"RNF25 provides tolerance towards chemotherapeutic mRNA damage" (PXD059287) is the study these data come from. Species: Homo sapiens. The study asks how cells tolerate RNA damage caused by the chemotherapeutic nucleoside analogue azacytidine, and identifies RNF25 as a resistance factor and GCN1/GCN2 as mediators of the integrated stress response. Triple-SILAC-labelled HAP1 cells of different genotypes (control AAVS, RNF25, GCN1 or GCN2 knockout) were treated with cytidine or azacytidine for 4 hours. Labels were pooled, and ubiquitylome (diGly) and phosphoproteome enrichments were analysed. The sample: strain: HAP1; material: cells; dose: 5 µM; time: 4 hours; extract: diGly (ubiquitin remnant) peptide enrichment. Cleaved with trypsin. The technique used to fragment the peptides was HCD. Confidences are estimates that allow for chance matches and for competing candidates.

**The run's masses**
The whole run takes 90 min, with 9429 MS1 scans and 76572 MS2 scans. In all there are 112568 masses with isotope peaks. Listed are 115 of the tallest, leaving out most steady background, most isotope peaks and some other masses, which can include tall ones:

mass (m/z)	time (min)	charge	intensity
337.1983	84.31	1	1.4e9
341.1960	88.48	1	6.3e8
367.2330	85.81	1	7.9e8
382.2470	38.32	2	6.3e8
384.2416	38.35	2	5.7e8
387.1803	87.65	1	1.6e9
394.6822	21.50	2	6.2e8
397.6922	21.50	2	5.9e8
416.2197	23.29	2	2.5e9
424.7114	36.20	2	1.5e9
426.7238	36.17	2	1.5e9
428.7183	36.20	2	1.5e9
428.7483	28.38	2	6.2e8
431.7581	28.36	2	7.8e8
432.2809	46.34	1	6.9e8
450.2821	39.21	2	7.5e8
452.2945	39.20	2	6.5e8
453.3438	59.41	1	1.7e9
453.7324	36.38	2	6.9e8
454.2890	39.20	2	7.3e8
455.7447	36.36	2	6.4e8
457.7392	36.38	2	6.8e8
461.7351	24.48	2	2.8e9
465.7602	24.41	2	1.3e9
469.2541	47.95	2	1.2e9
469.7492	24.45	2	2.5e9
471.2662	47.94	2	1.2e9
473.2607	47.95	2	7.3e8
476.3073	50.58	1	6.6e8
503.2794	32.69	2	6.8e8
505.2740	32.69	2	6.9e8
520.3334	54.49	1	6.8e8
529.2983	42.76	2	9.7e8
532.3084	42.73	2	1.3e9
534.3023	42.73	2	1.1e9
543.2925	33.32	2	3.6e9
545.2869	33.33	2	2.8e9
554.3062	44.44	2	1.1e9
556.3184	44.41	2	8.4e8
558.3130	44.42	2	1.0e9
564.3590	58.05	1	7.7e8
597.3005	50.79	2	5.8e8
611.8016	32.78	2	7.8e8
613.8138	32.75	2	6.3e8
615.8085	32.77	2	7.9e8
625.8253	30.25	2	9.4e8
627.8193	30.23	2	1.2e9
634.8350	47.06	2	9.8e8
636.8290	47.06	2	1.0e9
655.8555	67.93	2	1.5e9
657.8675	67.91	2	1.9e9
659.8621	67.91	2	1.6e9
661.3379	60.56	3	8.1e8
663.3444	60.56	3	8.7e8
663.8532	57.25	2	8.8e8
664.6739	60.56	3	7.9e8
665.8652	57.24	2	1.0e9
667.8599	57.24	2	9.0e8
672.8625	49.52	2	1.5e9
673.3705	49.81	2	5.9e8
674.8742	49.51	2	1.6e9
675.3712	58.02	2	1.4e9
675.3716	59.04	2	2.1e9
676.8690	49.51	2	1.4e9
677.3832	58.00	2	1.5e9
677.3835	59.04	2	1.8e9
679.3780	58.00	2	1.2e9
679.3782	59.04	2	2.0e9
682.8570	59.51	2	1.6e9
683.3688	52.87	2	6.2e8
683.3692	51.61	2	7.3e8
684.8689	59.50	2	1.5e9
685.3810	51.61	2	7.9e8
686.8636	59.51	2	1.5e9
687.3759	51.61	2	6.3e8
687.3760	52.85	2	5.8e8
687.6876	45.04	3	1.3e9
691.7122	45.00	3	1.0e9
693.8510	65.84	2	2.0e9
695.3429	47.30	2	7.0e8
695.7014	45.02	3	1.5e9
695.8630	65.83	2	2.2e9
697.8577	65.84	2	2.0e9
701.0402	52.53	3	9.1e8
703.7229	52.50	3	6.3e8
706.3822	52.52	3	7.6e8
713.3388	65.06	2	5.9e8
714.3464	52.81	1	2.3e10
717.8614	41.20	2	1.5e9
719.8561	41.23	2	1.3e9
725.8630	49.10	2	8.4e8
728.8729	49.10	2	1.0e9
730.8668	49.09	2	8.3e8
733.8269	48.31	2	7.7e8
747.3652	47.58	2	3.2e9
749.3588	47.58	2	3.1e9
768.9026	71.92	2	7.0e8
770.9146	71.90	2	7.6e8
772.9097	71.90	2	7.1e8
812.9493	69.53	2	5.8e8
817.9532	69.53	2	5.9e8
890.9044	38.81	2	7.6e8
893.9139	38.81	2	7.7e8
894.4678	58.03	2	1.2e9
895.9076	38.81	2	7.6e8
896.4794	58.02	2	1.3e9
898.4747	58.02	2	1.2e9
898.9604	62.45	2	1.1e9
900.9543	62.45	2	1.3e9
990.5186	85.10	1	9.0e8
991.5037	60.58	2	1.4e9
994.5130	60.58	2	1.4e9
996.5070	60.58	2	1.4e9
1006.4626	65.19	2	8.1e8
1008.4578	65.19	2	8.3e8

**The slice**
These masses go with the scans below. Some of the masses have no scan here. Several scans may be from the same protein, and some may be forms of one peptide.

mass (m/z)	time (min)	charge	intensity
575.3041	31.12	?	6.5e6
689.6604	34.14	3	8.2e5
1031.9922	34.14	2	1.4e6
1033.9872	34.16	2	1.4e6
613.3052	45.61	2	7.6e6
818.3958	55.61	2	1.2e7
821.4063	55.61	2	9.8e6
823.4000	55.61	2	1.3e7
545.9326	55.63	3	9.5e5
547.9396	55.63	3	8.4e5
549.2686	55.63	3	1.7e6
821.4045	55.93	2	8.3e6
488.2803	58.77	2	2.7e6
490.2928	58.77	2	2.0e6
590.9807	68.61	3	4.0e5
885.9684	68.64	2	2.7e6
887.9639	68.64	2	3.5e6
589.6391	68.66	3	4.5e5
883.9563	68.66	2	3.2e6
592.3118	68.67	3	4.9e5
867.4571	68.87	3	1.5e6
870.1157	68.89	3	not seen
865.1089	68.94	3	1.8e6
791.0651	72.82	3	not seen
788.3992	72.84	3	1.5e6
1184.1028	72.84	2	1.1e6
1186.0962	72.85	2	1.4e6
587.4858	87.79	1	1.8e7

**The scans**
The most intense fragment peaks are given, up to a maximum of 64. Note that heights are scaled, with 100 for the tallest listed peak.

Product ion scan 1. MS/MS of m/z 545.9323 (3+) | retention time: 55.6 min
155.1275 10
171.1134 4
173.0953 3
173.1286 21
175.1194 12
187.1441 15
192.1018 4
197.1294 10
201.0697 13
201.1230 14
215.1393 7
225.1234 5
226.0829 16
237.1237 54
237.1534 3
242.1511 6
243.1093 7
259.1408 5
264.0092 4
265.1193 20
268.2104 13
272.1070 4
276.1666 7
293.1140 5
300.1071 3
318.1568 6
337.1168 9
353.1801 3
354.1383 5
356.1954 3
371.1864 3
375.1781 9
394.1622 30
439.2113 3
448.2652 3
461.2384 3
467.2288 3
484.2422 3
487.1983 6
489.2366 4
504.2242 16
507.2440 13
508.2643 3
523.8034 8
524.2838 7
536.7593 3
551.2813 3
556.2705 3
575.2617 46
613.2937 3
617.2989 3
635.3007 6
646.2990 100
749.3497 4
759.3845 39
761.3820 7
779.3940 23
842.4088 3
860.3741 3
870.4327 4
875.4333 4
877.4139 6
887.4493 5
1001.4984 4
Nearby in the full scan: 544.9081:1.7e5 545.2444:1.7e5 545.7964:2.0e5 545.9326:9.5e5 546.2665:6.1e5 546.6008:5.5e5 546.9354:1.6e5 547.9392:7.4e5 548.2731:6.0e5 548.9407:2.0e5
Ranked matches:
* TYELQNQLAAC[+125.0477]TR, very likely, 90%
Source protein: Fibronectin type III and SPRY domain-containing protein 1 (FSD1, Q9BTV5)
Annotated peaks: y_1 175.12 | y_2 276.17 | y_3 504.22 | y_4 575.26 | y_5 646.30 | y_6 759.38 | y_7 887.45 | b_2 265.12 | b_3 394.16 | b_4 507.24 | b_5 635.30 | b_6 749.35 | b_7 877.41 | y_2-NH3 259.14 | y_3-NH3 487.20 | y_6-H2O^2 371.19 | y_9-H2O^2 556.27 | b_4-H2O 489.24 | b_5-H2O 617.30 | b_7-NH3 860.37 | a_2 237.12 | int(LQ) 242.15 | int(QN) 243.11 | int(YE) 293.11 | int(LQN) 356.20

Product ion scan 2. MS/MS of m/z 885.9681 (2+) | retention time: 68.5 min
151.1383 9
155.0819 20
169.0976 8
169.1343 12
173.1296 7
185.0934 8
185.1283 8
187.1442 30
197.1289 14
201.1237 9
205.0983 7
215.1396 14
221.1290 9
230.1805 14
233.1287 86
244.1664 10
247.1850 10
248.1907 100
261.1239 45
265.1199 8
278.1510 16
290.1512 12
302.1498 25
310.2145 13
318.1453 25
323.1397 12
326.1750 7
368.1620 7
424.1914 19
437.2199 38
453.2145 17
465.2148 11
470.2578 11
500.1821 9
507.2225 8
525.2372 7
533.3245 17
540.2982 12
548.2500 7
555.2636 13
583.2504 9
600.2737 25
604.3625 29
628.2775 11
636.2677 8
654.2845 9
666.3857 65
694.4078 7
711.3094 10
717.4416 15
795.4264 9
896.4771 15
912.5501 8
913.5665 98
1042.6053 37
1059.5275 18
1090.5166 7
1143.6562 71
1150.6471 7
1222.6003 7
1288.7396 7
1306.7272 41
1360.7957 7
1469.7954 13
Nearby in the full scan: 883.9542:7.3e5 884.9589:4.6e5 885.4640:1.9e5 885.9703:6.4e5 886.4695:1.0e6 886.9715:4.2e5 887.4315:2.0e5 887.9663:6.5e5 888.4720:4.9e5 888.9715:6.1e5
Ranked matches:
* FGPYYTEPVIAGLDPK[Label:2H(4)], near certain, 99%
Source protein: Proteasome subunit beta type-3 (PSMB3, P49720)
Annotated peaks: y_1 151.14 | y_2 248.19 | y_5 533.32 | y_6 604.36 | y_7 717.44 | y_9 913.57 | y_10 1042.61 | y_11 1143.66 | y_12 1306.73 | y_13 1469.80 | b_2 205.10 | b_3 302.15 | b_4 465.21 | b_5 628.28 | y_2-H2O 230.18 | b_6-H2O 711.31 | a_4 437.22 | int(PVI) 310.21 | int(GPY) 318.15 | int(PYYT) 525.24

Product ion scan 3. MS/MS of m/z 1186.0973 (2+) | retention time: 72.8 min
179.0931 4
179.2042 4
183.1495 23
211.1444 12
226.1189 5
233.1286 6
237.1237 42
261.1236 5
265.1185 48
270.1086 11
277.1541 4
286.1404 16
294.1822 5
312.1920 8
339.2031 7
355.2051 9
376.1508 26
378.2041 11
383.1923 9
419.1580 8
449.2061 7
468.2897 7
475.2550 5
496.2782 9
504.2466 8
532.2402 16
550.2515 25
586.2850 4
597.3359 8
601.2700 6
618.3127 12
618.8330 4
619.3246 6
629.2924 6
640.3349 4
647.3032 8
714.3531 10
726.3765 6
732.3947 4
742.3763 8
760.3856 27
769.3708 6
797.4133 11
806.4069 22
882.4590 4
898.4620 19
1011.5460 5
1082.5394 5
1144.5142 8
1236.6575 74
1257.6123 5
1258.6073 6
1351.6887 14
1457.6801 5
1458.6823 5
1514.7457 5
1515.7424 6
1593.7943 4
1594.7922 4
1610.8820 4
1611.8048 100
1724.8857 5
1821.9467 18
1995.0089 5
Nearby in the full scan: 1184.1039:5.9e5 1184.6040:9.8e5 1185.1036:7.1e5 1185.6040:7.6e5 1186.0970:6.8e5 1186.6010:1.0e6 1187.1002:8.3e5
Ranked matches:
* TYLGDPIPYDPQITAEELAEK[Label:13C(6)15N(2)], near certain, 99%
Source protein: DGAT1/2-independent enzyme synthesizing storage lipids (TMEM68, Q96MH6)
Annotated peaks: y_3 355.21 | y_4 468.29 | y_5 597.34 | y_6 726.38 | y_7 797.41 | y_8 898.46 | y_9 1011.55 | y_11 1236.66 | y_11^2 618.83 | y_12 1351.69 | y_13 1514.75 | y_14 1611.80 | y_14^2 806.41 | y_15 1724.89 | y_16 1821.95 | b_2 265.12 | b_3 378.20 | b_5 550.25 | b_6 647.30 | b_7 760.39 | y_14-H2O 1593.79 | b_5-H2O 532.24 | b_6-H2O 629.29 | b_7-H2O 742.38 | a_2 237.12 | a_7 732.39 | int(PI-CO) 183.15 | int(PI) 211.14 | int(PQ) 226.12 | int(PY-CO) 233.13 | int(PY) 261.12 | int(GDP) 270.11 | int(YL) 277.15 | int(LGD) 286.14 | int(PQI) 339.20 | int(PYD) 376.15 | int(LGDP) 383.19 | int(YLGD) 449.21 | int(PIPYD) 586.29 | int(PQITAE) 640.33 | y_13+i 1515.74 | y_14-H2O+i 1594.79

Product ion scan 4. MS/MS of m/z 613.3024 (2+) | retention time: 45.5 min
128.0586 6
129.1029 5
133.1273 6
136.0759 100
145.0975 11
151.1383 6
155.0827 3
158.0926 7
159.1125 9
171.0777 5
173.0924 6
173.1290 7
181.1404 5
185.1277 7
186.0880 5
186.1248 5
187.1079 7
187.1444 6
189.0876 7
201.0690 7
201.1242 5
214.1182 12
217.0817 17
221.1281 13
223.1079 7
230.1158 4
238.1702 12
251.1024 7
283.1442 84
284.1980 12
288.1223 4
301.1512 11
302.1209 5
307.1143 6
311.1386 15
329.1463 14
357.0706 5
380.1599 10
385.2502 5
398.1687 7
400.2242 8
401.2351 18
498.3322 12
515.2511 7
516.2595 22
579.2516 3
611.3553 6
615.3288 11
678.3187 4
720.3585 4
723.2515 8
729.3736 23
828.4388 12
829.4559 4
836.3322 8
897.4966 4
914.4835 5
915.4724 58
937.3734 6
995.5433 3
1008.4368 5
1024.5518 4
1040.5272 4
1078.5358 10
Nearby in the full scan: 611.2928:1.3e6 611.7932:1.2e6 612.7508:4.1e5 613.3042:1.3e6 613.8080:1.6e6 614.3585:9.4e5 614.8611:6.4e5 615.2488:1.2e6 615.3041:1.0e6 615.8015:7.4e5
Ranked matches:
* FYSVNVDYSK[Label:2H(4)], very likely, 90%
Source protein: Cytochrome c oxidase subunit NDUFA4 (NDUFA4, O00483)
Annotated peaks: y_1 151.14 | y_2 238.17 | y_3 401.24 | y_4 516.26 | y_5 615.33 | y_6 729.37 | y_7 828.44 | y_8 915.47 | y_9 1078.54 | b_2 311.14 | b_3 398.17 | y_1-H2O 133.13 | b_3-H2O 380.16 | a_2 283.14 | int(SV-CO) 159.11 | int(VN-CO) 186.12 | int(SV) 187.11 | int(VN) 214.12 | int(YS-CO) 223.11 | int(YS) 251.10 | int(SVN) 301.15 | int(NVD) 329.15 | imm(Y) 136.08

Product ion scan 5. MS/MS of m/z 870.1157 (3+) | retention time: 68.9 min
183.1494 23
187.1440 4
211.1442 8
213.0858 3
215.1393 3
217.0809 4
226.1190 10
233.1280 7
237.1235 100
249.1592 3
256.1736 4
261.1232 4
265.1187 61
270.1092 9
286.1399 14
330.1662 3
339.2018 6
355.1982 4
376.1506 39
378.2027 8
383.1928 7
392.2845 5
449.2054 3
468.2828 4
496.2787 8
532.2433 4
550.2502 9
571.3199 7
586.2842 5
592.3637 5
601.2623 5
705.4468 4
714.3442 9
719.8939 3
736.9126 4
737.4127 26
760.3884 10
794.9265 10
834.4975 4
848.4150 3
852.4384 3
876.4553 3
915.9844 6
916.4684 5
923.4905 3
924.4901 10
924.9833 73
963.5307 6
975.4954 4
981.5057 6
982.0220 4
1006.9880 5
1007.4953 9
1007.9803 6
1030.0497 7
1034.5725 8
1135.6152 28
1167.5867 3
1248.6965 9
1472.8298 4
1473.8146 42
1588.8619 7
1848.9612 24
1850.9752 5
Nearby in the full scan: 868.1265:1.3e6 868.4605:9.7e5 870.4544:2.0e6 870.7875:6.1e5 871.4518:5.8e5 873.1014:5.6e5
Relative to scan 3, this peptide measures about 237.15 Da heavier. Shared peaks include scan 3's b_2, b_3, b_5 and b_7. Moved by the same mass: scan 3's y_3 to 592.36 (y_5 here), y_4 to 705.45 (y_6 here), y_5 to 834.50 (y_7 here), y_6 to 963.53 (y_8 here), y_7 to 1034.57 (y_9 here).
Ranked matches:
* TYLGDPIPYDPQITAEELAEK[Label:13C(6)15N(2)]TK[Label:13C(6)15N(2)], near certain, 99%
Source protein: DGAT1/2-independent enzyme synthesizing storage lipids (TMEM68, Q96MH6)
Annotated peaks: y_2 256.17 | y_3 392.28 | y_5 592.36 | y_6 705.45 | y_7 834.50 | y_8 963.53 | y_9 1034.57 | y_10 1135.62 | y_11 1248.70 | y_13 1473.81 | y_13^2 737.41 | y_14^2 794.93 | y_15^2 876.46 | y_16 1848.96 | y_16^2 924.98 | y_18^2 1030.05 | b_2 265.12 | b_3 378.20 | b_5 550.25 | b_7 760.39 | y_16-H2O^2 915.98 | y_16-NH3^2 916.47 | b_5-H2O 532.24 | a_2 237.12 | int(PI-CO) 183.15 | int(IT-CO) 187.14 | int(PI) 211.14 | int(DP) 213.09 | int(IT) 215.14 | int(PQ) 226.12 | int(PY-CO) 233.13 | int(PY) 261.12 | int(GDP) 270.11 | int(LGD) 286.14 | int(PQI) 339.20 | int(PYD) 376.15 | int(LGDP) 383.19 | int(YLGD) 449.21 | int(PIPYD) 586.28 | int(PYDPQ) 601.26 | int(PYDPQI) 714.34

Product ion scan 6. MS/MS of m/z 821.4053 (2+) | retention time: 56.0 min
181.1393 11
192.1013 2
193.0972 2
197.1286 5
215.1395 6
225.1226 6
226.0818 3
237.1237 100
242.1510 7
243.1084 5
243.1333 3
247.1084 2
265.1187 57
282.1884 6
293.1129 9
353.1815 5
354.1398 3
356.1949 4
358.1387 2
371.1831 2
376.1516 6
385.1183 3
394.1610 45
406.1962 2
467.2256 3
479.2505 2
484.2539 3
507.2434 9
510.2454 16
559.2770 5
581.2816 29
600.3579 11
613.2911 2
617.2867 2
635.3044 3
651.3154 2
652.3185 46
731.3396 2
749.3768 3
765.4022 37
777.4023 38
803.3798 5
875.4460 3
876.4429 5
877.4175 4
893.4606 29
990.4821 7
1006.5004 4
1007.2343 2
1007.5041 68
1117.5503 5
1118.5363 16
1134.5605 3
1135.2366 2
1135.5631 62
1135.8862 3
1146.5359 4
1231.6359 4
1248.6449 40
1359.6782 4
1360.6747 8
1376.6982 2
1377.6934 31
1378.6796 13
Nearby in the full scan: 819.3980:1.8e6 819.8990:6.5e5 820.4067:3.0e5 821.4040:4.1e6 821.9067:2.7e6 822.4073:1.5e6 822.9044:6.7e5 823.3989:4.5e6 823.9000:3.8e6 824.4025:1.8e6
Compared with scan 1, this peptide measures about 6.02 Da heavier. Shared peaks include scan 1's b_2, b_3, b_4 and b_5. Moved by the same mass: that scan's y_1 to 181.14, y_2 to 282.19, y_3 to 510.25, y_4 to 581.28, y_5 to 652.32.
Ranked matches:
* TYELQNQLAAC[+125.0477]TR[+6.0201], very likely, 90%
Source protein: Fibronectin type III and SPRY domain-containing protein 1 (FSD1, Q9BTV5)
Annotated peaks: y_1 181.14 | y_2 282.19 | y_3 510.25 | y_4 581.28 | y_5 652.32 | y_6 765.40 | y_7 893.46 | y_8 1007.50 | y_9 1135.56 | y_10 1248.64 | y_11 1377.69 | b_2 265.12 | b_3 394.16 | b_4 507.24 | b_5 635.30 | b_8 990.48 | y_7-H2O 875.45 | y_7-NH3 876.44 | y_9-H2O 1117.55 | y_9-NH3 1118.54 | y_9-H2O^2 559.28 | y_11-H2O 1359.68 | y_11-NH3 1360.67 | b_2-H2O 247.11 | b_3-H2O 376.15 | b_6-H2O 731.34 | a_2 237.12 | a_4 479.25 | int(EL-CO) 215.14 | int(EL-H2O) 225.12 | int(LQ) 242.15 | int(QN) 243.11 | int(EL) 243.13 | int(YE) 293.11 | int(LQN) 356.19 | int(YEL) 406.20 | int(LQNQ) 484.25

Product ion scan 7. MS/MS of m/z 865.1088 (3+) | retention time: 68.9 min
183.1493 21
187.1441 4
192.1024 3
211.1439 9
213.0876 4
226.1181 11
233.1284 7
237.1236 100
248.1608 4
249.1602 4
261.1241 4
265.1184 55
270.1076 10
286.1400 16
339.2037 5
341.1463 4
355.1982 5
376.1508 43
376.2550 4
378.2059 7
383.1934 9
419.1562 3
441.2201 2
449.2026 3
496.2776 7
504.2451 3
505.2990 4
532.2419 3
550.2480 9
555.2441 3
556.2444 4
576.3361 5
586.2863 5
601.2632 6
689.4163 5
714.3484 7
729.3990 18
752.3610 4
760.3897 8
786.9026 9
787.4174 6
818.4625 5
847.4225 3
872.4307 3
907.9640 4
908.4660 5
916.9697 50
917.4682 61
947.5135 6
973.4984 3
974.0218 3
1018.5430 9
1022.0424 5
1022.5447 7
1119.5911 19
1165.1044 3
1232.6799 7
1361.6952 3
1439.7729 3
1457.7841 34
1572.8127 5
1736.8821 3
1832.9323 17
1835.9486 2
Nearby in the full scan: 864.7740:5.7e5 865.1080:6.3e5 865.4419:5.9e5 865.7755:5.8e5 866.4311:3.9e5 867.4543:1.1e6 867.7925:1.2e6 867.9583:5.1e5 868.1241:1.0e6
Ranked matches:
* TYLGDPIPYDPQITAEELAEKTK selected as M+1, near certain, 99%
Source protein: DGAT1/2-independent enzyme synthesizing storage lipids (TMEM68, Q96MH6)
Annotated peaks: y_2 248.16 | y_3 376.26 | y_4 505.30 | y_5 576.34 | y_6 689.42 | y_7 818.46 | y_8 947.51 | y_9 1018.54 | y_10 1119.59 | y_11 1232.68 | y_13 1457.78 | y_13^2 729.40 | y_14 1572.81 | y_14^2 786.90 | y_16 1832.93 | y_16^2 916.97 | y_18^2 1022.04 | b_2 265.12 | b_3 378.21 | b_5 550.25 | b_7 760.39 | y_13-H2O 1439.77 | y_16-H2O^2 907.96 | b_5-H2O 532.24 | a_2 237.12 | int(PI-CO) 183.15 | int(PI) 211.14 | int(DP) 213.09 | int(PQ) 226.12 | int(PY-CO) 233.13 | int(PY) 261.12 | int(GDP) 270.11 | int(LGD) 286.14 | int(PQI) 339.20 | int(DPQ) 341.15 | int(PYD) 376.15 | int(LGDP) 383.19 | int(YLGD) 449.20 | int(PIPYD) 586.29 | int(PYDPQ) 601.26 | int(PYDPQI) 714.35 | y_16-H2O^2+i 908.47 | y_16^2+i 917.47 | y_18^2+i 1022.54

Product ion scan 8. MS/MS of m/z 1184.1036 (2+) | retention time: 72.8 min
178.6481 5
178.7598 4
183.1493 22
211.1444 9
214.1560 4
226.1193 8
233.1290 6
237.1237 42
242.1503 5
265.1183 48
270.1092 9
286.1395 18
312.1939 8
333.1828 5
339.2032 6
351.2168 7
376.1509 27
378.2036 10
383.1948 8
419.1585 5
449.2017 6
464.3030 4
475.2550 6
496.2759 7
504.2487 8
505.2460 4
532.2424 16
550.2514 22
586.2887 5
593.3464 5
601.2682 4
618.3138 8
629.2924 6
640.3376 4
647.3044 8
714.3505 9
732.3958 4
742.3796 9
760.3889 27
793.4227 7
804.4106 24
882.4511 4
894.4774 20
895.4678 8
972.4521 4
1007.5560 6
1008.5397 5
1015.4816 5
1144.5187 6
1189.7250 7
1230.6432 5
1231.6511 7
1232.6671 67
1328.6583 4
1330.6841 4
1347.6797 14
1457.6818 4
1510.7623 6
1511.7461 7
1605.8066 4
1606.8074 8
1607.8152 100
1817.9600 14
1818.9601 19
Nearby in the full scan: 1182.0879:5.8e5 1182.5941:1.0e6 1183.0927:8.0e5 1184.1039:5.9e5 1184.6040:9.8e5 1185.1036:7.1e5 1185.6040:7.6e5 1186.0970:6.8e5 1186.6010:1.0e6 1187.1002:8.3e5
Compared with scan 3, the neutral mass is about 3.99 Da lighter. Shared peaks include scan 3's b_2, b_3, b_5, b_6 and b_7. Moved by the same mass: scan 3's y_3 to 351.22, y_4 to 464.30, y_5 to 593.35, y_7 to 793.42, y_8 to 894.48.
Ranked matches:
* TYLGDPIPYDPQITAEELAEK[Label:2H(4)], near certain, 99%
Source protein: DGAT1/2-independent enzyme synthesizing storage lipids (TMEM68, Q96MH6)
Annotated peaks: y_3 351.22 | y_4 464.30 | y_5 593.35 | y_7 793.42 | y_8 894.48 | y_9 1007.56 | y_11 1232.67 | y_13 1510.76 | y_14 1607.82 | y_14^2 804.41 | y_16 1817.96 | b_2 265.12 | b_3 378.20 | b_5 550.25 | b_6 647.30 | b_7 760.39 | y_12-NH3 1330.68 | b_5-H2O 532.24 | b_6-H2O 629.29 | b_7-H2O 742.38 | a_2 237.12 | a_7 732.40 | int(PI-CO) 183.15 | int(PI) 211.14 | int(QI-CO) 214.16 | int(PQ) 226.12 | int(QI) 242.15 | int(GDP) 270.11 | int(LGD) 286.14 | int(PQI) 339.20 | int(PYD) 376.15 | int(LGDP) 383.19 | int(YLGD) 449.20 | int(PIPYD) 586.29 | int(PYDPQI) 714.35 | y_16+i 1818.96

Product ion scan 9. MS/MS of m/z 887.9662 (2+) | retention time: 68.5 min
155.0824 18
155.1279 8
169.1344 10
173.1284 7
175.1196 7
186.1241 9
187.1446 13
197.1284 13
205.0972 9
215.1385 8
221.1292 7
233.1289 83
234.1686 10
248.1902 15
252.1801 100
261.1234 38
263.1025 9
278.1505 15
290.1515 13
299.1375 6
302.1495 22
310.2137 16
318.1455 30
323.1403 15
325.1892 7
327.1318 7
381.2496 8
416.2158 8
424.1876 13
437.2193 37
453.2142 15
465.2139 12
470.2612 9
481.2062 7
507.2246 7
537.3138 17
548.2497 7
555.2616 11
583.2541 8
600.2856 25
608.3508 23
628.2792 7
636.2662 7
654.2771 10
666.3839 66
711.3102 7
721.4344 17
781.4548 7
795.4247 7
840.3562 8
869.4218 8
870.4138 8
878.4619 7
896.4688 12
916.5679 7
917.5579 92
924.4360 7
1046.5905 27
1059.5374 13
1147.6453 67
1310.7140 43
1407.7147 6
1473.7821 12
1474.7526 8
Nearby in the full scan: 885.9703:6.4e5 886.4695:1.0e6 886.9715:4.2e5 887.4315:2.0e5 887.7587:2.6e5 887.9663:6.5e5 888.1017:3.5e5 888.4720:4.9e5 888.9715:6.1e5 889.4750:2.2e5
Compared with scan 2, this peptide measures about 4.00 Da heavier. Shared peaks include that scan's b_2, b_3, b_4 and b_5. Moved by the same mass: scan 2's y_2 to 252.18, y_5 to 537.31, y_6 to 608.35, y_7 to 721.43, y_9 to 917.56.
Ranked matches:
* FGPYYTEPVIAGLDPK[Label:13C(6)15N(2)], near certain, 99%
Source protein: Proteasome subunit beta type-3 (PSMB3, P49720)
Annotated peaks: y_1 155.13 | y_2 252.18 | y_5 537.31 | y_6 608.35 | y_7 721.43 | y_9 917.56 | y_10 1046.59 | y_11 1147.65 | y_12 1310.71 | y_13 1473.78 | b_2 205.10 | b_3 302.15 | b_4 465.21 | b_5 628.28 | y_2-H2O 234.17 | b_6-H2O 711.31 | b_7-H2O 840.36 | a_4 437.22 | a_5 600.29 | int(GP) 155.08 | int(PV-CO) 169.13 | int(PV) 197.13 | int(PY-CO) 233.13 | int(PY) 261.12 | int(YY-CO) 299.14 | int(PVI) 310.21 | int(GPY) 318.15 | int(YY) 327.13 | int(PVIA) 381.25 | int(PYY) 424.19 | int(GPYY) 481.21 | int(PYYTE) 654.28

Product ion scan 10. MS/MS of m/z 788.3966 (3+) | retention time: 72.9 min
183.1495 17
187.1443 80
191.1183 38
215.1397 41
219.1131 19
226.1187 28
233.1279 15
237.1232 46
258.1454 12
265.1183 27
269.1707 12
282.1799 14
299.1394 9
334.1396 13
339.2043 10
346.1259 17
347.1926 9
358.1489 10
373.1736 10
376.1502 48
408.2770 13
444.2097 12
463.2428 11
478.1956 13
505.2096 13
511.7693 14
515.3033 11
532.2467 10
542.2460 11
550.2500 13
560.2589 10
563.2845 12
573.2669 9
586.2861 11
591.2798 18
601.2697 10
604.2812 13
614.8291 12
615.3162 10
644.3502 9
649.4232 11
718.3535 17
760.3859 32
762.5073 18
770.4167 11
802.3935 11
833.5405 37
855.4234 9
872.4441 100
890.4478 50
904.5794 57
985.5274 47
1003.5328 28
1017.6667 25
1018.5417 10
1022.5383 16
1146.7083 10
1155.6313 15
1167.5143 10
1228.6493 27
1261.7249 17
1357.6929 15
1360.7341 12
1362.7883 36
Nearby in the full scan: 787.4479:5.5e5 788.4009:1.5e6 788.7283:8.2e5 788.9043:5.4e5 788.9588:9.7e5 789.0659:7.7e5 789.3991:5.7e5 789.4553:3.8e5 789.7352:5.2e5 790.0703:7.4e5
Relative to scan 8, the neutral mass is about 4.02 Da lighter. The peaks in common include scan 8's b_2, b_5 and b_7. Shifted by that mass, divided by the ion's charge: scan 8's y_3 to 347.19, y_8 to 890.45, y_9 to 1003.53, y_11 to 1228.65, y_14^2 to 802.39.
Ranked matches:
* TYLGDPIPYDPQITAEELAEK, very likely, 90%
Source protein: DGAT1/2-independent enzyme synthesizing storage lipids (TMEM68, Q96MH6)
Annotated peaks: y_3 347.19 | y_6 718.35 | y_8 890.45 | y_9 1003.53 | y_11 1228.65 | y_11^2 614.83 | y_14^2 802.39 | b_2 265.12 | b_5 550.25 | b_7 760.39 | y_2-H2O 258.15 | y_8-H2O 872.44 | y_9-H2O 985.53 | b_5-H2O 532.25 | a_2 237.12 | int(PQI) 339.20 | int(PYD) 376.15 | int(PIPYD) 586.29

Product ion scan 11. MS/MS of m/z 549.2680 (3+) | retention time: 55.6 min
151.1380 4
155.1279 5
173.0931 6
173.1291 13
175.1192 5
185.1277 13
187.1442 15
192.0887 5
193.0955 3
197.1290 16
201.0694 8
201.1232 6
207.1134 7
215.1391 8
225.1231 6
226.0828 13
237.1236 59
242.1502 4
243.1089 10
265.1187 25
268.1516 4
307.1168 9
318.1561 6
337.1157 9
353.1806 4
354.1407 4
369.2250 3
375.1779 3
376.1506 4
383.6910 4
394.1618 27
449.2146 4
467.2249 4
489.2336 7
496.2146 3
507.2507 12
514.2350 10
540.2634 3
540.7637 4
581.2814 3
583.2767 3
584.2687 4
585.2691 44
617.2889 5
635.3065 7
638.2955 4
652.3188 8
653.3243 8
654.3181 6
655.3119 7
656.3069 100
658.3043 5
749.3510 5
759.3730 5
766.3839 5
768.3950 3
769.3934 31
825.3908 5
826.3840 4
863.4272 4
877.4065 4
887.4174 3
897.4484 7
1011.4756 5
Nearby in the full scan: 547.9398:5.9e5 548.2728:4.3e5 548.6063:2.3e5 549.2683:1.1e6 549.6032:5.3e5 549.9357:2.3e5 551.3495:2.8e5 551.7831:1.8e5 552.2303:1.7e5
Against scan 1, this peptide measures about 10.01 Da heavier. The peaks in common include that scan's b_2, b_3, b_4, b_5, b_6 and b_7. Moved by the same mass: scan 1's y_1 to 185.13, y_3 to 514.24, y_4 to 585.27, y_5 to 656.31, y_6 to 769.39.
Ranked matches:
* TYELQNQLAAC[+125.0477]TR[+10.0083], very likely, 90%
Source protein: Fibronectin type III and SPRY domain-containing protein 1 (FSD1, Q9BTV5)
Annotated peaks: y_1 185.13 | y_3 514.24 | y_4 585.27 | y_5 656.31 | y_6 769.39 | y_7 897.45 | b_2 265.12 | b_3 394.16 | b_4 507.25 | b_5 635.31 | b_6 749.35 | b_7 877.41 | y_5-H2O 638.30 | b_3-H2O 376.15 | b_4-H2O 489.23 | b_5-H2O 617.29 | a_2 237.12 | int(LQ) 242.15 | int(QN) 243.11

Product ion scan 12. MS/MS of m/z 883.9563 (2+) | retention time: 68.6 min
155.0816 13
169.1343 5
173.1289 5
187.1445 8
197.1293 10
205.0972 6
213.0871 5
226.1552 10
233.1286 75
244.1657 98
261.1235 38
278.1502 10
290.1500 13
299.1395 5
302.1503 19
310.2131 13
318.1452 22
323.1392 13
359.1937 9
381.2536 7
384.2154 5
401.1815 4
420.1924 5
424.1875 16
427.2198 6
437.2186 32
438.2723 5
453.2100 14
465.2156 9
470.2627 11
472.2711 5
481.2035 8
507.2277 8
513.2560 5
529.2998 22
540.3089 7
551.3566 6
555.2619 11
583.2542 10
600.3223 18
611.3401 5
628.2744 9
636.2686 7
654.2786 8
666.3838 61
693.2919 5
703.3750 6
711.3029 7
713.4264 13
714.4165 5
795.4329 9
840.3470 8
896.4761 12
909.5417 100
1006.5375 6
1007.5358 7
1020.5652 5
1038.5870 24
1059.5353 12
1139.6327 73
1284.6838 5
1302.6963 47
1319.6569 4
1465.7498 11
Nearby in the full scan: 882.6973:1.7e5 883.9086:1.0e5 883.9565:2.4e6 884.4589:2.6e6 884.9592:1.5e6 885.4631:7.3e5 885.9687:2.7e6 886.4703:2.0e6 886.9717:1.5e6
Compared with scan 2, the neutral mass is about 4.02 Da lighter. Shared peaks include that scan's b_2, b_3, b_4 and b_5. Moved by the same mass: that scan's y_2 to 244.17, y_5 to 529.30, y_7 to 713.43, y_9 to 909.54, y_10 to 1038.59.
Ranked matches:
* FGPYYTEPVIAGLDPK, near certain, 99%
Source protein: Proteasome subunit beta type-3 (PSMB3, P49720)
Annotated peaks: y_2 244.17 | y_3 359.19 | y_4 472.27 | y_5 529.30 | y_7 713.43 | y_9 909.54 | y_10 1038.59 | y_11 1139.63 | y_12 1302.70 | y_13 1465.75 | b_2 205.10 | b_3 302.15 | b_4 465.22 | b_5 628.27 | y_2-H2O 226.16 | y_10-H2O 1020.57 | y_12-H2O 1284.68 | a_4 437.22 | int(GP) 155.08 | int(PV-CO) 169.13 | int(PV) 197.13 | int(DP) 213.09 | int(PY-CO) 233.13 | int(PY) 261.12 | int(PVI) 310.21 | int(GPY) 318.15 | int(PYY) 424.19 | int(TEPV) 427.22 | int(PVIAG) 438.27 | int(PVIAGL) 551.36 | int(PYYTE) 654.28

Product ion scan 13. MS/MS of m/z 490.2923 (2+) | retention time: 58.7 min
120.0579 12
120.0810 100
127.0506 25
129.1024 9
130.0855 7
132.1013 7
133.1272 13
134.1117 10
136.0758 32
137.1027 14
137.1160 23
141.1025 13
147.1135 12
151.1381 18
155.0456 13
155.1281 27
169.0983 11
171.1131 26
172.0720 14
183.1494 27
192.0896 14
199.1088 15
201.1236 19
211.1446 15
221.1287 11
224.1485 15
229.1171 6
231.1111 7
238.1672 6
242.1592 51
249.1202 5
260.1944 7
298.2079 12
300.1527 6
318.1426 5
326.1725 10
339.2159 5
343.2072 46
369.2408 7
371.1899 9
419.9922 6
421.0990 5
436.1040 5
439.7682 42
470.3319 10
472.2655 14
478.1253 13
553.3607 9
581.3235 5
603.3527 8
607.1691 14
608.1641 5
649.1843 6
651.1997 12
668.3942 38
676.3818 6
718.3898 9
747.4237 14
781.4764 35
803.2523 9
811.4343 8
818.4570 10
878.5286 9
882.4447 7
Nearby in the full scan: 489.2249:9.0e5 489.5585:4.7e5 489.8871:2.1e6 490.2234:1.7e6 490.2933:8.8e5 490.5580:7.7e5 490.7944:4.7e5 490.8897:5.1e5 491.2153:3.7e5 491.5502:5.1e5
Ranked matches:
* TPLDLAAFK[Label:2H(4)], near certain, 99%
Source protein: Serine/threonine-protein phosphatase 6 regulatory ankyrin repeat subunit A (ANKRD28, O15084)
Annotated peaks: y_1 151.14 | y_2 298.21 | y_3 369.24 | y_5 553.36 | y_6 668.39 | y_7 781.48 | y_8 878.53 | y_8^2 439.77 | b_2 199.11 | y_1-H2O 133.13 | y_1-NH3 134.11 | b_8-H2O 811.43 | a_2 171.11 | int(PLD) 326.17 | int(DLAA) 371.19 | imm(F) 120.08

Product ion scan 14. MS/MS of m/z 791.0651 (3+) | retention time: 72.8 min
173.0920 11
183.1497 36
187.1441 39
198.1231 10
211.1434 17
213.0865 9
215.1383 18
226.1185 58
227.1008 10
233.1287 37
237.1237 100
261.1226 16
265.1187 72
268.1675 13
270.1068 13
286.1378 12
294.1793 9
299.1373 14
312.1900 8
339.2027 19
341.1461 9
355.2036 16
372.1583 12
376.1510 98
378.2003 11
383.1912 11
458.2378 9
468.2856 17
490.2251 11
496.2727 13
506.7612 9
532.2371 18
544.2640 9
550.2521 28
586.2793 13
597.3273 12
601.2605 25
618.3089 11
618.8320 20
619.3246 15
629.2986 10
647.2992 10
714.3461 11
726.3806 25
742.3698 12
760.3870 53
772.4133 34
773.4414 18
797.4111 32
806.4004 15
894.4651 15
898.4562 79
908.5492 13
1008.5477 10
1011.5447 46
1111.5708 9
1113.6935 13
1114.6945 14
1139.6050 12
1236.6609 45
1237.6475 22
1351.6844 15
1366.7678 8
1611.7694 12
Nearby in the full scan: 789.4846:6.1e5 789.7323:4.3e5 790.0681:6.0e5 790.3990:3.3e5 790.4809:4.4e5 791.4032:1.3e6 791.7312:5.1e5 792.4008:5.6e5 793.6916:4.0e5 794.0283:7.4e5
Same neutral mass as scan 3, in a different charge state and at about the same time. Shared peaks include that scan's y_6, y_7, y_8, y_9, y_11, y_11^2, y_12 and y_14^2.
Ranked matches:
* TYLGDPIPYDPQITAEELAEK[Label:13C(6)15N(2)], near certain, 99%
Source protein: DGAT1/2-independent enzyme synthesizing storage lipids (TMEM68, Q96MH6)
Annotated peaks: y_3 355.20 | y_4 468.29 | y_5 597.33 | y_6 726.38 | y_7 797.41 | y_8 898.46 | y_9 1011.54 | y_10 1139.61 | y_11 1236.66 | y_11^2 618.83 | y_12 1351.68 | y_14 1611.77 | y_14^2 806.40 | b_2 265.12 | b_3 378.20 | b_5 550.25 | b_6 647.30 | b_7 760.39 | b_5-H2O 532.24 | b_6-H2O 629.30 | b_7-H2O 742.37 | a_2 237.12 | int(TA) 173.09 | int(PI-CO) 183.15 | int(IT-CO) 187.14 | int(PQ-CO) 198.12 | int(PI) 211.14 | int(DP) 213.09 | int(IT) 215.14 | int(PQ) 226.12 | int(PY-CO) 233.13 | int(PY) 261.12 | int(GDP) 270.11 | int(LGD) 286.14 | int(PQI) 339.20 | int(DPQ) 341.15 | int(PYD) 376.15 | int(LGDP) 383.19 | int(PYDPQ) 601.26 | int(PYDPQI) 714.35

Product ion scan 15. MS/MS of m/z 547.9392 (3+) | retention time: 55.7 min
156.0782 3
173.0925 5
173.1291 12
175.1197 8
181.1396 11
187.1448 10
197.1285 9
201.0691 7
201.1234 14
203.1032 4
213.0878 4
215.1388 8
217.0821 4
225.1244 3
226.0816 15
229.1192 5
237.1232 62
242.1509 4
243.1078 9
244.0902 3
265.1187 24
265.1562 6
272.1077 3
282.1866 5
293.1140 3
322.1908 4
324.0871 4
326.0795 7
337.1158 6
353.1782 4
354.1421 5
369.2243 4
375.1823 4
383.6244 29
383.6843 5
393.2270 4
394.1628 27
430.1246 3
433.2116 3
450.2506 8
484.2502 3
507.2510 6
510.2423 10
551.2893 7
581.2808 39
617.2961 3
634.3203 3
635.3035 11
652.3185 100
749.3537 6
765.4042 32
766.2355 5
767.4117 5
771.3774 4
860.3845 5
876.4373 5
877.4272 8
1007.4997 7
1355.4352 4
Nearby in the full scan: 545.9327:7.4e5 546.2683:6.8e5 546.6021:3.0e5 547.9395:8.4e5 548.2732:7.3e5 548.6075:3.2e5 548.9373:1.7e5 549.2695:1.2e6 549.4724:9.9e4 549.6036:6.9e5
Same neutral mass as scan 6, in a different charge state and at about the same time. Recurring here: scan 6's b_5, y_1, y_2, y_3, y_4, y_5, y_6 and y_8.
Ranked matches:
* TYELQNQLAAC[+125.0477]TR[+6.0201], very likely, 90%
Source protein: Fibronectin type III and SPRY domain-containing protein 1 (FSD1, Q9BTV5)
Annotated peaks: y_1 181.14 | y_2 282.19 | y_3 510.24 | y_4 581.28 | y_5 652.32 | y_6 765.40 | y_8 1007.50 | b_2 265.12 | b_3 394.16 | b_4 507.25 | b_5 635.30 | b_6 749.35 | y_2-NH3 265.16 | y_7-NH3 876.44 | b_5-H2O 617.30 | b_7-NH3 860.38 | a_2 237.12 | int(LQ) 242.15 | int(QN) 243.11 | int(YE) 293.11 | int(LQNQ) 484.25

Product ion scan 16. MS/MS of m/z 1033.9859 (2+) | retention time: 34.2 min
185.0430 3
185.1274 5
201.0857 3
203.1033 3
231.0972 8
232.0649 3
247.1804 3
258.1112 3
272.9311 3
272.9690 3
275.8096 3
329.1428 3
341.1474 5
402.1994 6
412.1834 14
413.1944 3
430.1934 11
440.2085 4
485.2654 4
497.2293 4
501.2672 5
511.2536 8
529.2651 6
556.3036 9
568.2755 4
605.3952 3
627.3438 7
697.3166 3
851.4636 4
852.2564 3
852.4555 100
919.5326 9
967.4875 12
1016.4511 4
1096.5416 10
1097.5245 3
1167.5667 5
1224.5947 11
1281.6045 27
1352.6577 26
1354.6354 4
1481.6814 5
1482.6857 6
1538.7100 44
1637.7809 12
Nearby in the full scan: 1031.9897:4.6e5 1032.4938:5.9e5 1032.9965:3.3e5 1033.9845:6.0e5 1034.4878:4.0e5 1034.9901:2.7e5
Ranked matches:
* TEAGAVGEAGGAEDPGAAAGGSVR[Label:13C(6)15N(4)], near certain, 99%
Source protein: Nonsense-mediated mRNA decay factor SMG8 (SMG8, Q8ND04)
Annotated peaks: y_1 185.13 | y_5 485.27 | y_6 556.30 | y_7 627.34 | y_10 852.46 | y_11 967.49 | y_12 1096.54 | y_13 1167.57 | y_14 1224.59 | y_15 1281.60 | y_16 1352.66 | y_17 1481.68 | y_18 1538.71 | y_19 1637.78 | b_2 231.10 | b_5 430.19 | b_6 529.27 | b_4-H2O 341.15 | b_5-H2O 412.18 | b_6-H2O 511.25 | b_7-H2O 568.28 | b_8-H2O 697.32 | a_2 203.10 | a_5 402.20 | a_6 501.27 | int(EA) 201.09 | y_17+i 1482.69

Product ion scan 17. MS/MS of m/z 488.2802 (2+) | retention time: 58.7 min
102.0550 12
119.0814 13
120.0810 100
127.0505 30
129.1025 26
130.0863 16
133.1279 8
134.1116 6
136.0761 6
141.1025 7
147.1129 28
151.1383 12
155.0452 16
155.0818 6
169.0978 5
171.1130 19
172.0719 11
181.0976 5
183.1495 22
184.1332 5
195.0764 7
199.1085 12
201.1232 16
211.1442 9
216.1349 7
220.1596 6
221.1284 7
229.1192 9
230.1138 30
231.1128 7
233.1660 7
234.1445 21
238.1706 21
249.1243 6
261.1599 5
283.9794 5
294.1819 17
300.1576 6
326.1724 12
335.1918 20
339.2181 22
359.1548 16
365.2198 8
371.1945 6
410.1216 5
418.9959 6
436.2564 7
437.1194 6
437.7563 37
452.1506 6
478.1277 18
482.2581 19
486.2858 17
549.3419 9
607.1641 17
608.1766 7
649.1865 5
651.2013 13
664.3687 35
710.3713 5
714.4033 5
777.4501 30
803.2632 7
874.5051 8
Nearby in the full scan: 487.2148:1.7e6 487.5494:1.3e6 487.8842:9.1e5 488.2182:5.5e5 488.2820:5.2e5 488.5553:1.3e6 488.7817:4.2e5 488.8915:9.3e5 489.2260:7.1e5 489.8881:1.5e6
Compared with scan 13, this peptide measures about 4.02 Da lighter. Recurring here: that scan's b_2. Moved by the same mass: that scan's y_1 to 147.11, y_2 to 294.18, y_3 to 365.22, y_5 to 549.34, y_6 to 664.37.
Ranked matches:
* TPLDLAAFK, near certain, 99%
Source protein: Serine/threonine-protein phosphatase 6 regulatory ankyrin repeat subunit A (ANKRD28, O15084)
Annotated peaks: y_1 147.11 | y_2 294.18 | y_3 365.22 | y_4 436.26 | y_5 549.34 | y_6 664.37 | y_7 777.45 | y_8 874.51 | y_8^2 437.76 | b_2 199.11 | y_1-H2O 129.10 | y_1-NH3 130.09 | b_2-H2O 181.10 | a_2 171.11 | int(DLA) 300.16 | int(PLD) 326.17 | int(DLAA) 371.19 | imm(F) 120.08

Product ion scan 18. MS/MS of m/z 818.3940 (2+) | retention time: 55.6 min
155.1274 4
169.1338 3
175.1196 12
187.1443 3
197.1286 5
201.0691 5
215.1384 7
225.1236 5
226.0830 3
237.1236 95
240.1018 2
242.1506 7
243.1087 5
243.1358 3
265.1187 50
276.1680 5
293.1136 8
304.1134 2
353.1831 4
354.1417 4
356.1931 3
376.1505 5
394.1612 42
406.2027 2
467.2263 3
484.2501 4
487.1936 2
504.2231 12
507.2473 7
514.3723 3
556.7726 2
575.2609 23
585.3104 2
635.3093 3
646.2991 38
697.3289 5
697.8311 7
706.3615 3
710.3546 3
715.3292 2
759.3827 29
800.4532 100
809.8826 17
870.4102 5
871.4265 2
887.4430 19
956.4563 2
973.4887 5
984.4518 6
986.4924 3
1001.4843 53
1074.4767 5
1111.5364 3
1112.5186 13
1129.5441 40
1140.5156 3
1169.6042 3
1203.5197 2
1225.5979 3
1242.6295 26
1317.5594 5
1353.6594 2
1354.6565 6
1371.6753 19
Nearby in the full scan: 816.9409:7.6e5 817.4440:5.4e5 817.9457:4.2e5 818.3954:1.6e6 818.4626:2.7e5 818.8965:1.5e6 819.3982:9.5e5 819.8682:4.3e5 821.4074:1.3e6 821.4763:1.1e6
Same neutral mass as scan 1, in a different charge state and at about the same time. Shared peaks include that scan's b_5, y_1, y_2, y_3, y_4, y_5, y_6 and y_7.
Ranked matches:
* TYELQNQLAAC[+125.0477]TR, very likely, 90%
Source protein: Fibronectin type III and SPRY domain-containing protein 1 (FSD1, Q9BTV5)
Annotated peaks: y_1 175.12 | y_2 276.17 | y_3 504.22 | y_4 575.26 | y_5 646.30 | y_6 759.38 | y_7 887.44 | y_8 1001.48 | y_9 1129.54 | y_10 1242.63 | y_11 1371.68 | b_2 265.12 | b_3 394.16 | b_4 507.25 | b_5 635.31 | y_3-NH3 487.19 | y_7-NH3 870.41 | y_8-NH3 984.45 | y_9-H2O 1111.54 | y_9-NH3 1112.52 | y_10-NH3 1225.60 | y_11-H2O 1353.66 | y_11-NH3 1354.66 | b_3-H2O 376.15 | a_2 237.12 | precursor-NH3^2 809.88 | int(EL-CO) 215.14 | int(EL-H2O) 225.12 | int(LQ) 242.15 | int(QN) 243.11 | int(EL) 243.14 | int(YE) 293.11 | int(LQN) 356.19 | int(LQNQ) 484.25

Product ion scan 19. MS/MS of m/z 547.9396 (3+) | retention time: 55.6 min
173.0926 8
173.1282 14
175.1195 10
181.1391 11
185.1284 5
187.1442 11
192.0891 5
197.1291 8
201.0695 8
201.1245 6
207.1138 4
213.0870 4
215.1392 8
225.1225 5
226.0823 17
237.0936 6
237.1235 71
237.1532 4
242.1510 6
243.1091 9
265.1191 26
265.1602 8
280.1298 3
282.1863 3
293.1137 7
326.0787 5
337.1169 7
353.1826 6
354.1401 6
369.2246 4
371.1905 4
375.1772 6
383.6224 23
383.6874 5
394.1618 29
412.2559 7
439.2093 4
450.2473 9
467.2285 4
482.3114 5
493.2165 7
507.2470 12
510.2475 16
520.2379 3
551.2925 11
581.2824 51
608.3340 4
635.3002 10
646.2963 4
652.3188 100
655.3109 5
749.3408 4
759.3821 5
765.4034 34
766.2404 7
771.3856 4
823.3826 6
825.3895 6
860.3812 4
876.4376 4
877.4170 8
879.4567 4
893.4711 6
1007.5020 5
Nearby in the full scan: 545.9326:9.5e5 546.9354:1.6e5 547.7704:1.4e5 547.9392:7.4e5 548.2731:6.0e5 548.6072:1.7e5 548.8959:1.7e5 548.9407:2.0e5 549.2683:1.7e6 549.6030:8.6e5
Same neutral mass as scan 6, at another charge and at about the same time. Recurring here: that scan's y_1, y_2, y_3, y_4, y_5, y_6, y_7 and y_8.
Ranked matches:
* TYELQNQLAAC[+125.0477]TR[+6.0201], very likely, 90%
Source protein: Fibronectin type III and SPRY domain-containing protein 1 (FSD1, Q9BTV5)
Annotated peaks: y_1 181.14 | y_2 282.19 | y_3 510.25 | y_4 581.28 | y_5 652.32 | y_6 765.40 | y_7 893.47 | y_8 1007.50 | b_2 265.12 | b_3 394.16 | b_4 507.25 | b_5 635.30 | b_6 749.34 | b_7 877.42 | y_2-NH3 265.16 | y_3-NH3 493.22 | y_7-NH3 876.44 | b_7-NH3 860.38 | a_2 237.12 | int(LA) 185.13 | int(LQ) 242.15 | int(QN) 243.11 | int(YE) 293.11 | int(ELQ-H2O) 353.18 | int(ELQ) 371.19

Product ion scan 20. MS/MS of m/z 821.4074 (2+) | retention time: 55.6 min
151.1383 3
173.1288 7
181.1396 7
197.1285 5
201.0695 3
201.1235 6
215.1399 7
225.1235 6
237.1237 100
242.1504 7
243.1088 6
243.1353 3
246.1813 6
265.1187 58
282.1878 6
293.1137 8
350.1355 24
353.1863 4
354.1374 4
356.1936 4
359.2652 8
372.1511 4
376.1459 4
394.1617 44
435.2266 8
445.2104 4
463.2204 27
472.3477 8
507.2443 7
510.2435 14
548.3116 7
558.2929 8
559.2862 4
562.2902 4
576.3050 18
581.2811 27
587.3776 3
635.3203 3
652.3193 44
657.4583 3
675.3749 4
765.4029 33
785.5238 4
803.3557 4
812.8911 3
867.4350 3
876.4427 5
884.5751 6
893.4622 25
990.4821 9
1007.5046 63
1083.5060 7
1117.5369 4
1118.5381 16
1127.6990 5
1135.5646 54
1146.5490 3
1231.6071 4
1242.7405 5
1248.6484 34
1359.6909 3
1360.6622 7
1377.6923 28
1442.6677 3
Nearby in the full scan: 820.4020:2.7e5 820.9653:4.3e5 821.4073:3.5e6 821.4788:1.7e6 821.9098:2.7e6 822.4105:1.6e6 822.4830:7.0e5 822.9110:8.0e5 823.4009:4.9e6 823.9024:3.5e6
Same neutral mass as scan 19, in a different charge state and at about the same time. Recurring here: that scan's y_1, y_2, y_3, y_4, y_5, y_6, y_7 and y_8.
Ranked matches:
* TYELQNQLAAC[+125.0477]TR[+6.0201], very likely, 90%
Source protein: Fibronectin type III and SPRY domain-containing protein 1 (FSD1, Q9BTV5)
Annotated peaks: y_1 181.14 | y_2 282.19 | y_3 510.24 | y_4 581.28 | y_5 652.32 | y_6 765.40 | y_7 893.46 | y_8 1007.50 | y_9 1135.56 | y_10 1248.65 | y_11 1377.69 | b_2 265.12 | b_3 394.16 | b_4 507.24 | b_8 990.48 | y_7-NH3 876.44 | y_9-NH3 1118.54 | y_9-H2O^2 559.29 | y_11-H2O 1359.69 | y_11-NH3 1360.66 | a_2 237.12 | precursor-NH3^2 812.89 | int(EL-CO) 215.14 | int(EL-H2O) 225.12 | int(LQ) 242.15 | int(QN) 243.11 | int(EL) 243.14 | int(YE) 293.11 | int(LQN) 356.19

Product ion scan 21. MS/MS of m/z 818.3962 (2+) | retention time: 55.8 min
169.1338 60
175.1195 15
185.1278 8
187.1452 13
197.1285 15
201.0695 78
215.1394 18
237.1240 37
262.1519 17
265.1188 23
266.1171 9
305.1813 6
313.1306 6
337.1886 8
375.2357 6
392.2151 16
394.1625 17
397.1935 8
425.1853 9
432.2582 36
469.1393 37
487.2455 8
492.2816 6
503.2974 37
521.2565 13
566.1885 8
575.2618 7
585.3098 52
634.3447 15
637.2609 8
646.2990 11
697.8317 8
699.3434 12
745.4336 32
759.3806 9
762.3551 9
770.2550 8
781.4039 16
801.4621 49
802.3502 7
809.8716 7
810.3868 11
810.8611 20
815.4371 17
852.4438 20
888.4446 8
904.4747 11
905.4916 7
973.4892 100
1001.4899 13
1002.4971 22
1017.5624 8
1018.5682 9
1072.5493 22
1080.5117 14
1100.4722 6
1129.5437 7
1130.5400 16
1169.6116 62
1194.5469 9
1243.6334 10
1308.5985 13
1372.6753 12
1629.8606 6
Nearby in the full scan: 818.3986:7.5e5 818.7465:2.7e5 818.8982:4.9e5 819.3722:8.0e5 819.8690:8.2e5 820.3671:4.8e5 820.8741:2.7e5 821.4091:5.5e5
The same neutral mass as scan 1, in a different charge state and at about the same time. The peaks in common include that scan's b_2, b_3, y_1, y_4, y_5 and y_6.
Ranked matches:
* TYELQNQLAAC[+125.0477]TR, very likely, 90%
Source protein: Fibronectin type III and SPRY domain-containing protein 1 (FSD1, Q9BTV5)
Annotated peaks: y_1 175.12 | y_4 575.26 | y_5 646.30 | y_6 759.38 | y_8 1001.49 | y_9 1129.54 | b_2 265.12 | b_3 394.16 | a_2 237.12

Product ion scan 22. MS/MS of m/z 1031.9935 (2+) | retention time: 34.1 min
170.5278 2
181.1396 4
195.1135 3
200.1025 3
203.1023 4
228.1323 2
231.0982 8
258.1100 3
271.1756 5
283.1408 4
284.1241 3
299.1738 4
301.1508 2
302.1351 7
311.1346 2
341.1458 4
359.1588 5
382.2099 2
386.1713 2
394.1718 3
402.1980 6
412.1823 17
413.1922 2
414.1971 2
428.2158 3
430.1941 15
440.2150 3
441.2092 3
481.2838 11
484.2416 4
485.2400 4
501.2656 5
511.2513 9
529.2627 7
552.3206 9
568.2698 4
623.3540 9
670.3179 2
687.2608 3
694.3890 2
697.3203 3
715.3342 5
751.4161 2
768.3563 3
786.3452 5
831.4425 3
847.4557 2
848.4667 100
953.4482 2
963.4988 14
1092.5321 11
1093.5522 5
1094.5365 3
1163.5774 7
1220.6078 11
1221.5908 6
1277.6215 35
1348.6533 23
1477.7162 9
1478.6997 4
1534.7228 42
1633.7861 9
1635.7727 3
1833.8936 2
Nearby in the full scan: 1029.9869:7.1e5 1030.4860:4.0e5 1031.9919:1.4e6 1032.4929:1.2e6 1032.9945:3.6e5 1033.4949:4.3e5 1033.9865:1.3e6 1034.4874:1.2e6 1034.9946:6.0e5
Against scan 16, this peptide measures about 3.98 Da lighter. Recurring here: that scan's b_2, b_5 and b_6. Moved by the same mass: that scan's y_1 to 181.14, y_5 to 481.28, y_6 to 552.32, y_7 to 623.35, y_10 to 848.47.
Ranked matches:
* TEAGAVGEAGGAEDPGAAAGGSVR[Label:13C(6)], near certain, 99%
Source protein: Nonsense-mediated mRNA decay factor SMG8 (SMG8, Q8ND04)
Annotated peaks: y_1 181.14 | y_5 481.28 | y_6 552.32 | y_7 623.35 | y_8 694.39 | y_9 751.42 | y_10 848.47 | y_11 963.50 | y_12 1092.53 | y_13 1163.58 | y_14 1220.61 | y_15 1277.62 | y_16 1348.65 | y_18 1534.72 | y_19 1633.79 | b_2 231.10 | b_3 302.14 | b_4 359.16 | b_5 430.19 | b_6 529.26 | b_8 715.33 | y_10-NH3 831.44 | b_3-H2O 284.12 | b_4-H2O 341.15 | b_5-H2O 412.18 | b_6-H2O 511.25 | b_7-H2O 568.27 | b_8-H2O 697.32 | b_9-H2O 768.36 | a_2 203.10 | a_5 402.20 | a_6 501.27 | int(AGA) 200.10 | int(EAG) 258.11 | int(AGAV) 299.17 | int(GGSV) 301.15

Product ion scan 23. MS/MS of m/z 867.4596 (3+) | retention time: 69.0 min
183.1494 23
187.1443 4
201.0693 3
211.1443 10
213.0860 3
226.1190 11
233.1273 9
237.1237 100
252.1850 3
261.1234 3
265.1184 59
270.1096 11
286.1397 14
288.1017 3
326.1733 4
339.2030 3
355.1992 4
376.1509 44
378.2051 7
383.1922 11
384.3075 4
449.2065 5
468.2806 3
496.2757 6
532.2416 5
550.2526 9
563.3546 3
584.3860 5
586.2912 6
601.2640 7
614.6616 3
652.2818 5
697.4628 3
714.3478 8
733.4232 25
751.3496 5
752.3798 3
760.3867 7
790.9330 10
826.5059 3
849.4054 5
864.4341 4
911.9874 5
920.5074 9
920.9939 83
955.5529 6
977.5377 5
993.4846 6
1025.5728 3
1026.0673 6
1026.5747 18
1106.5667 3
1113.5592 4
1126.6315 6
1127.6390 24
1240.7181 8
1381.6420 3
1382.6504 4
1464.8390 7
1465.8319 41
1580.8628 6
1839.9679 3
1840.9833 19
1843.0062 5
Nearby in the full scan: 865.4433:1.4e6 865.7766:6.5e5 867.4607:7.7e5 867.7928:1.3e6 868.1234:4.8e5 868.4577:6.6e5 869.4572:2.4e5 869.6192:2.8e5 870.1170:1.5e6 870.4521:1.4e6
Against scan 8, the neutral mass is about 233.16 Da heavier. The peaks in common include scan 8's b_2, b_3, b_5 and b_7. Moved by the same mass: that scan's y_3 to 584.39 (y_5 here), y_4 to 697.46 (y_6 here), y_5 to 826.51 (y_7 here), y_7 to 1026.57 (y_9 here), y_8 to 1127.64 (y_10 here).
Ranked matches:
* TYLGDPIPYDPQITAEELAEK[Label:2H(4)]TK[Label:2H(4)], near certain, 99%
Source protein: DGAT1/2-independent enzyme synthesizing storage lipids (TMEM68, Q96MH6)
Annotated peaks: y_2 252.19 | y_3 384.31 | y_5 584.39 | y_6 697.46 | y_7 826.51 | y_8 955.55 | y_9 1026.57 | y_10 1127.64 | y_11 1240.72 | y_13 1465.83 | y_13^2 733.42 | y_14 1580.86 | y_14^2 790.93 | y_16 1840.98 | y_16^2 920.99 | y_17^2 977.54 | y_18^2 1026.07 | b_2 265.12 | b_3 378.21 | b_5 550.25 | b_7 760.39 | y_16-H2O^2 911.99 | b_5-H2O 532.24 | a_2 237.12 | int(PI-CO) 183.15 | int(PI) 211.14 | int(DP) 213.09 | int(PQ) 226.12 | int(PY-CO) 233.13 | int(PY) 261.12 | int(GDP) 270.11 | int(LGD) 286.14 | int(DPI) 326.17 | int(PQI) 339.20 | int(PYD) 376.15 | int(LGDP) 383.19 | int(YLGD) 449.21 | int(PIPYD) 586.29 | int(PYDPQ) 601.26 | int(PYDPQI) 714.35

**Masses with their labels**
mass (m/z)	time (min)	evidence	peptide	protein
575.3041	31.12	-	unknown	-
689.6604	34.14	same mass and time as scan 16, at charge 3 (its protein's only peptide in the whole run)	TEAGAVGEAGGAEDPGAAAGGSVR[Label:13C(6)15N(4)]	SMG8 (rests on one peptide)
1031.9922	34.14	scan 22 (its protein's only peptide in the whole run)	TEAGAVGEAGGAEDPGAAAGGSVR[Label:13C(6)]	SMG8 (rests on one peptide)
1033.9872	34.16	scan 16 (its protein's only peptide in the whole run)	TEAGAVGEAGGAEDPGAAAGGSVR[Label:13C(6)15N(4)]	SMG8 (rests on one peptide)
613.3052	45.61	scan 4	FYSVNVDYSK[Label:2H(4)]	NDUFA4
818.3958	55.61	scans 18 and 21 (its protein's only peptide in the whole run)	TYELQNQLAAC[+125.0477]TR	FSD1 (rests on one peptide)
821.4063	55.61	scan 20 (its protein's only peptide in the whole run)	TYELQNQLAAC[+125.0477]TR[+6.0201]	FSD1 (rests on one peptide)
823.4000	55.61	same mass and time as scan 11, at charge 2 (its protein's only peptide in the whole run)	TYELQNQLAAC[+125.0477]TR[+10.0083]	FSD1 (rests on one peptide)
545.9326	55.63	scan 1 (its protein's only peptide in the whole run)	TYELQNQLAAC[+125.0477]TR	FSD1 (rests on one peptide)
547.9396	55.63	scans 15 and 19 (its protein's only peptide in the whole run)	TYELQNQLAAC[+125.0477]TR[+6.0201]	FSD1 (rests on one peptide)
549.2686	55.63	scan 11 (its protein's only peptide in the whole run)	TYELQNQLAAC[+125.0477]TR[+10.0083]	FSD1 (rests on one peptide)
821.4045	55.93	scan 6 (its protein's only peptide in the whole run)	TYELQNQLAAC[+125.0477]TR[+6.0201]	FSD1 (rests on one peptide)
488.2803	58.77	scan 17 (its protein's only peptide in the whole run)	TPLDLAAFK	ANKRD28 (rests on one peptide)
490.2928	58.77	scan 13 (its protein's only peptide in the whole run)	TPLDLAAFK[Label:2H(4)]	ANKRD28 (rests on one peptide)
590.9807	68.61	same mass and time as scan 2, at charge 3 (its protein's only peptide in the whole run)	FGPYYTEPVIAGLDPK[Label:2H(4)]	PSMB3 (rests on one peptide)
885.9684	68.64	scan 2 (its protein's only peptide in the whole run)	FGPYYTEPVIAGLDPK[Label:2H(4)]	PSMB3 (rests on one peptide)
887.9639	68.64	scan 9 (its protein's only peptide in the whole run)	FGPYYTEPVIAGLDPK[Label:13C(6)15N(2)]	PSMB3 (rests on one peptide)
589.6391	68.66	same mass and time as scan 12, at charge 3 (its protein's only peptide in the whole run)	FGPYYTEPVIAGLDPK	PSMB3 (rests on one peptide)
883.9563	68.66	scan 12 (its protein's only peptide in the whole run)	FGPYYTEPVIAGLDPK	PSMB3 (rests on one peptide)
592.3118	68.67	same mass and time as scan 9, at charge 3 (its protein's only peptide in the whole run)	FGPYYTEPVIAGLDPK[Label:13C(6)15N(2)]	PSMB3 (rests on one peptide)
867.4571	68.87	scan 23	TYLGDPIPYDPQITAEELAEK[Label:2H(4)]TK[Label:2H(4)]	TMEM68
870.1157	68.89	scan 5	TYLGDPIPYDPQITAEELAEK[Label:13C(6)15N(2)]TK[Label:13C(6)15N(2)]	TMEM68
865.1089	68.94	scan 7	TYLGDPIPYDPQITAEELAEKTK selected as M+1	TMEM68
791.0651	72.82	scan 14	TYLGDPIPYDPQITAEELAEK[Label:13C(6)15N(2)]	TMEM68
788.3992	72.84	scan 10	TYLGDPIPYDPQITAEELAEK	TMEM68
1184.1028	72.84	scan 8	TYLGDPIPYDPQITAEELAEK[Label:2H(4)]	TMEM68
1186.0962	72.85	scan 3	TYLGDPIPYDPQITAEELAEK[Label:13C(6)15N(2)]	TMEM68
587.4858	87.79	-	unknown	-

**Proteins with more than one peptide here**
- Scans 3, 5, 7, 8, 10, 14 and 23: 2 peptides of DGAT1/2-independent enzyme synthesizing storage lipids (TMEM68, Q96MH6). These scans cover residues 276-298 of its 324 residues.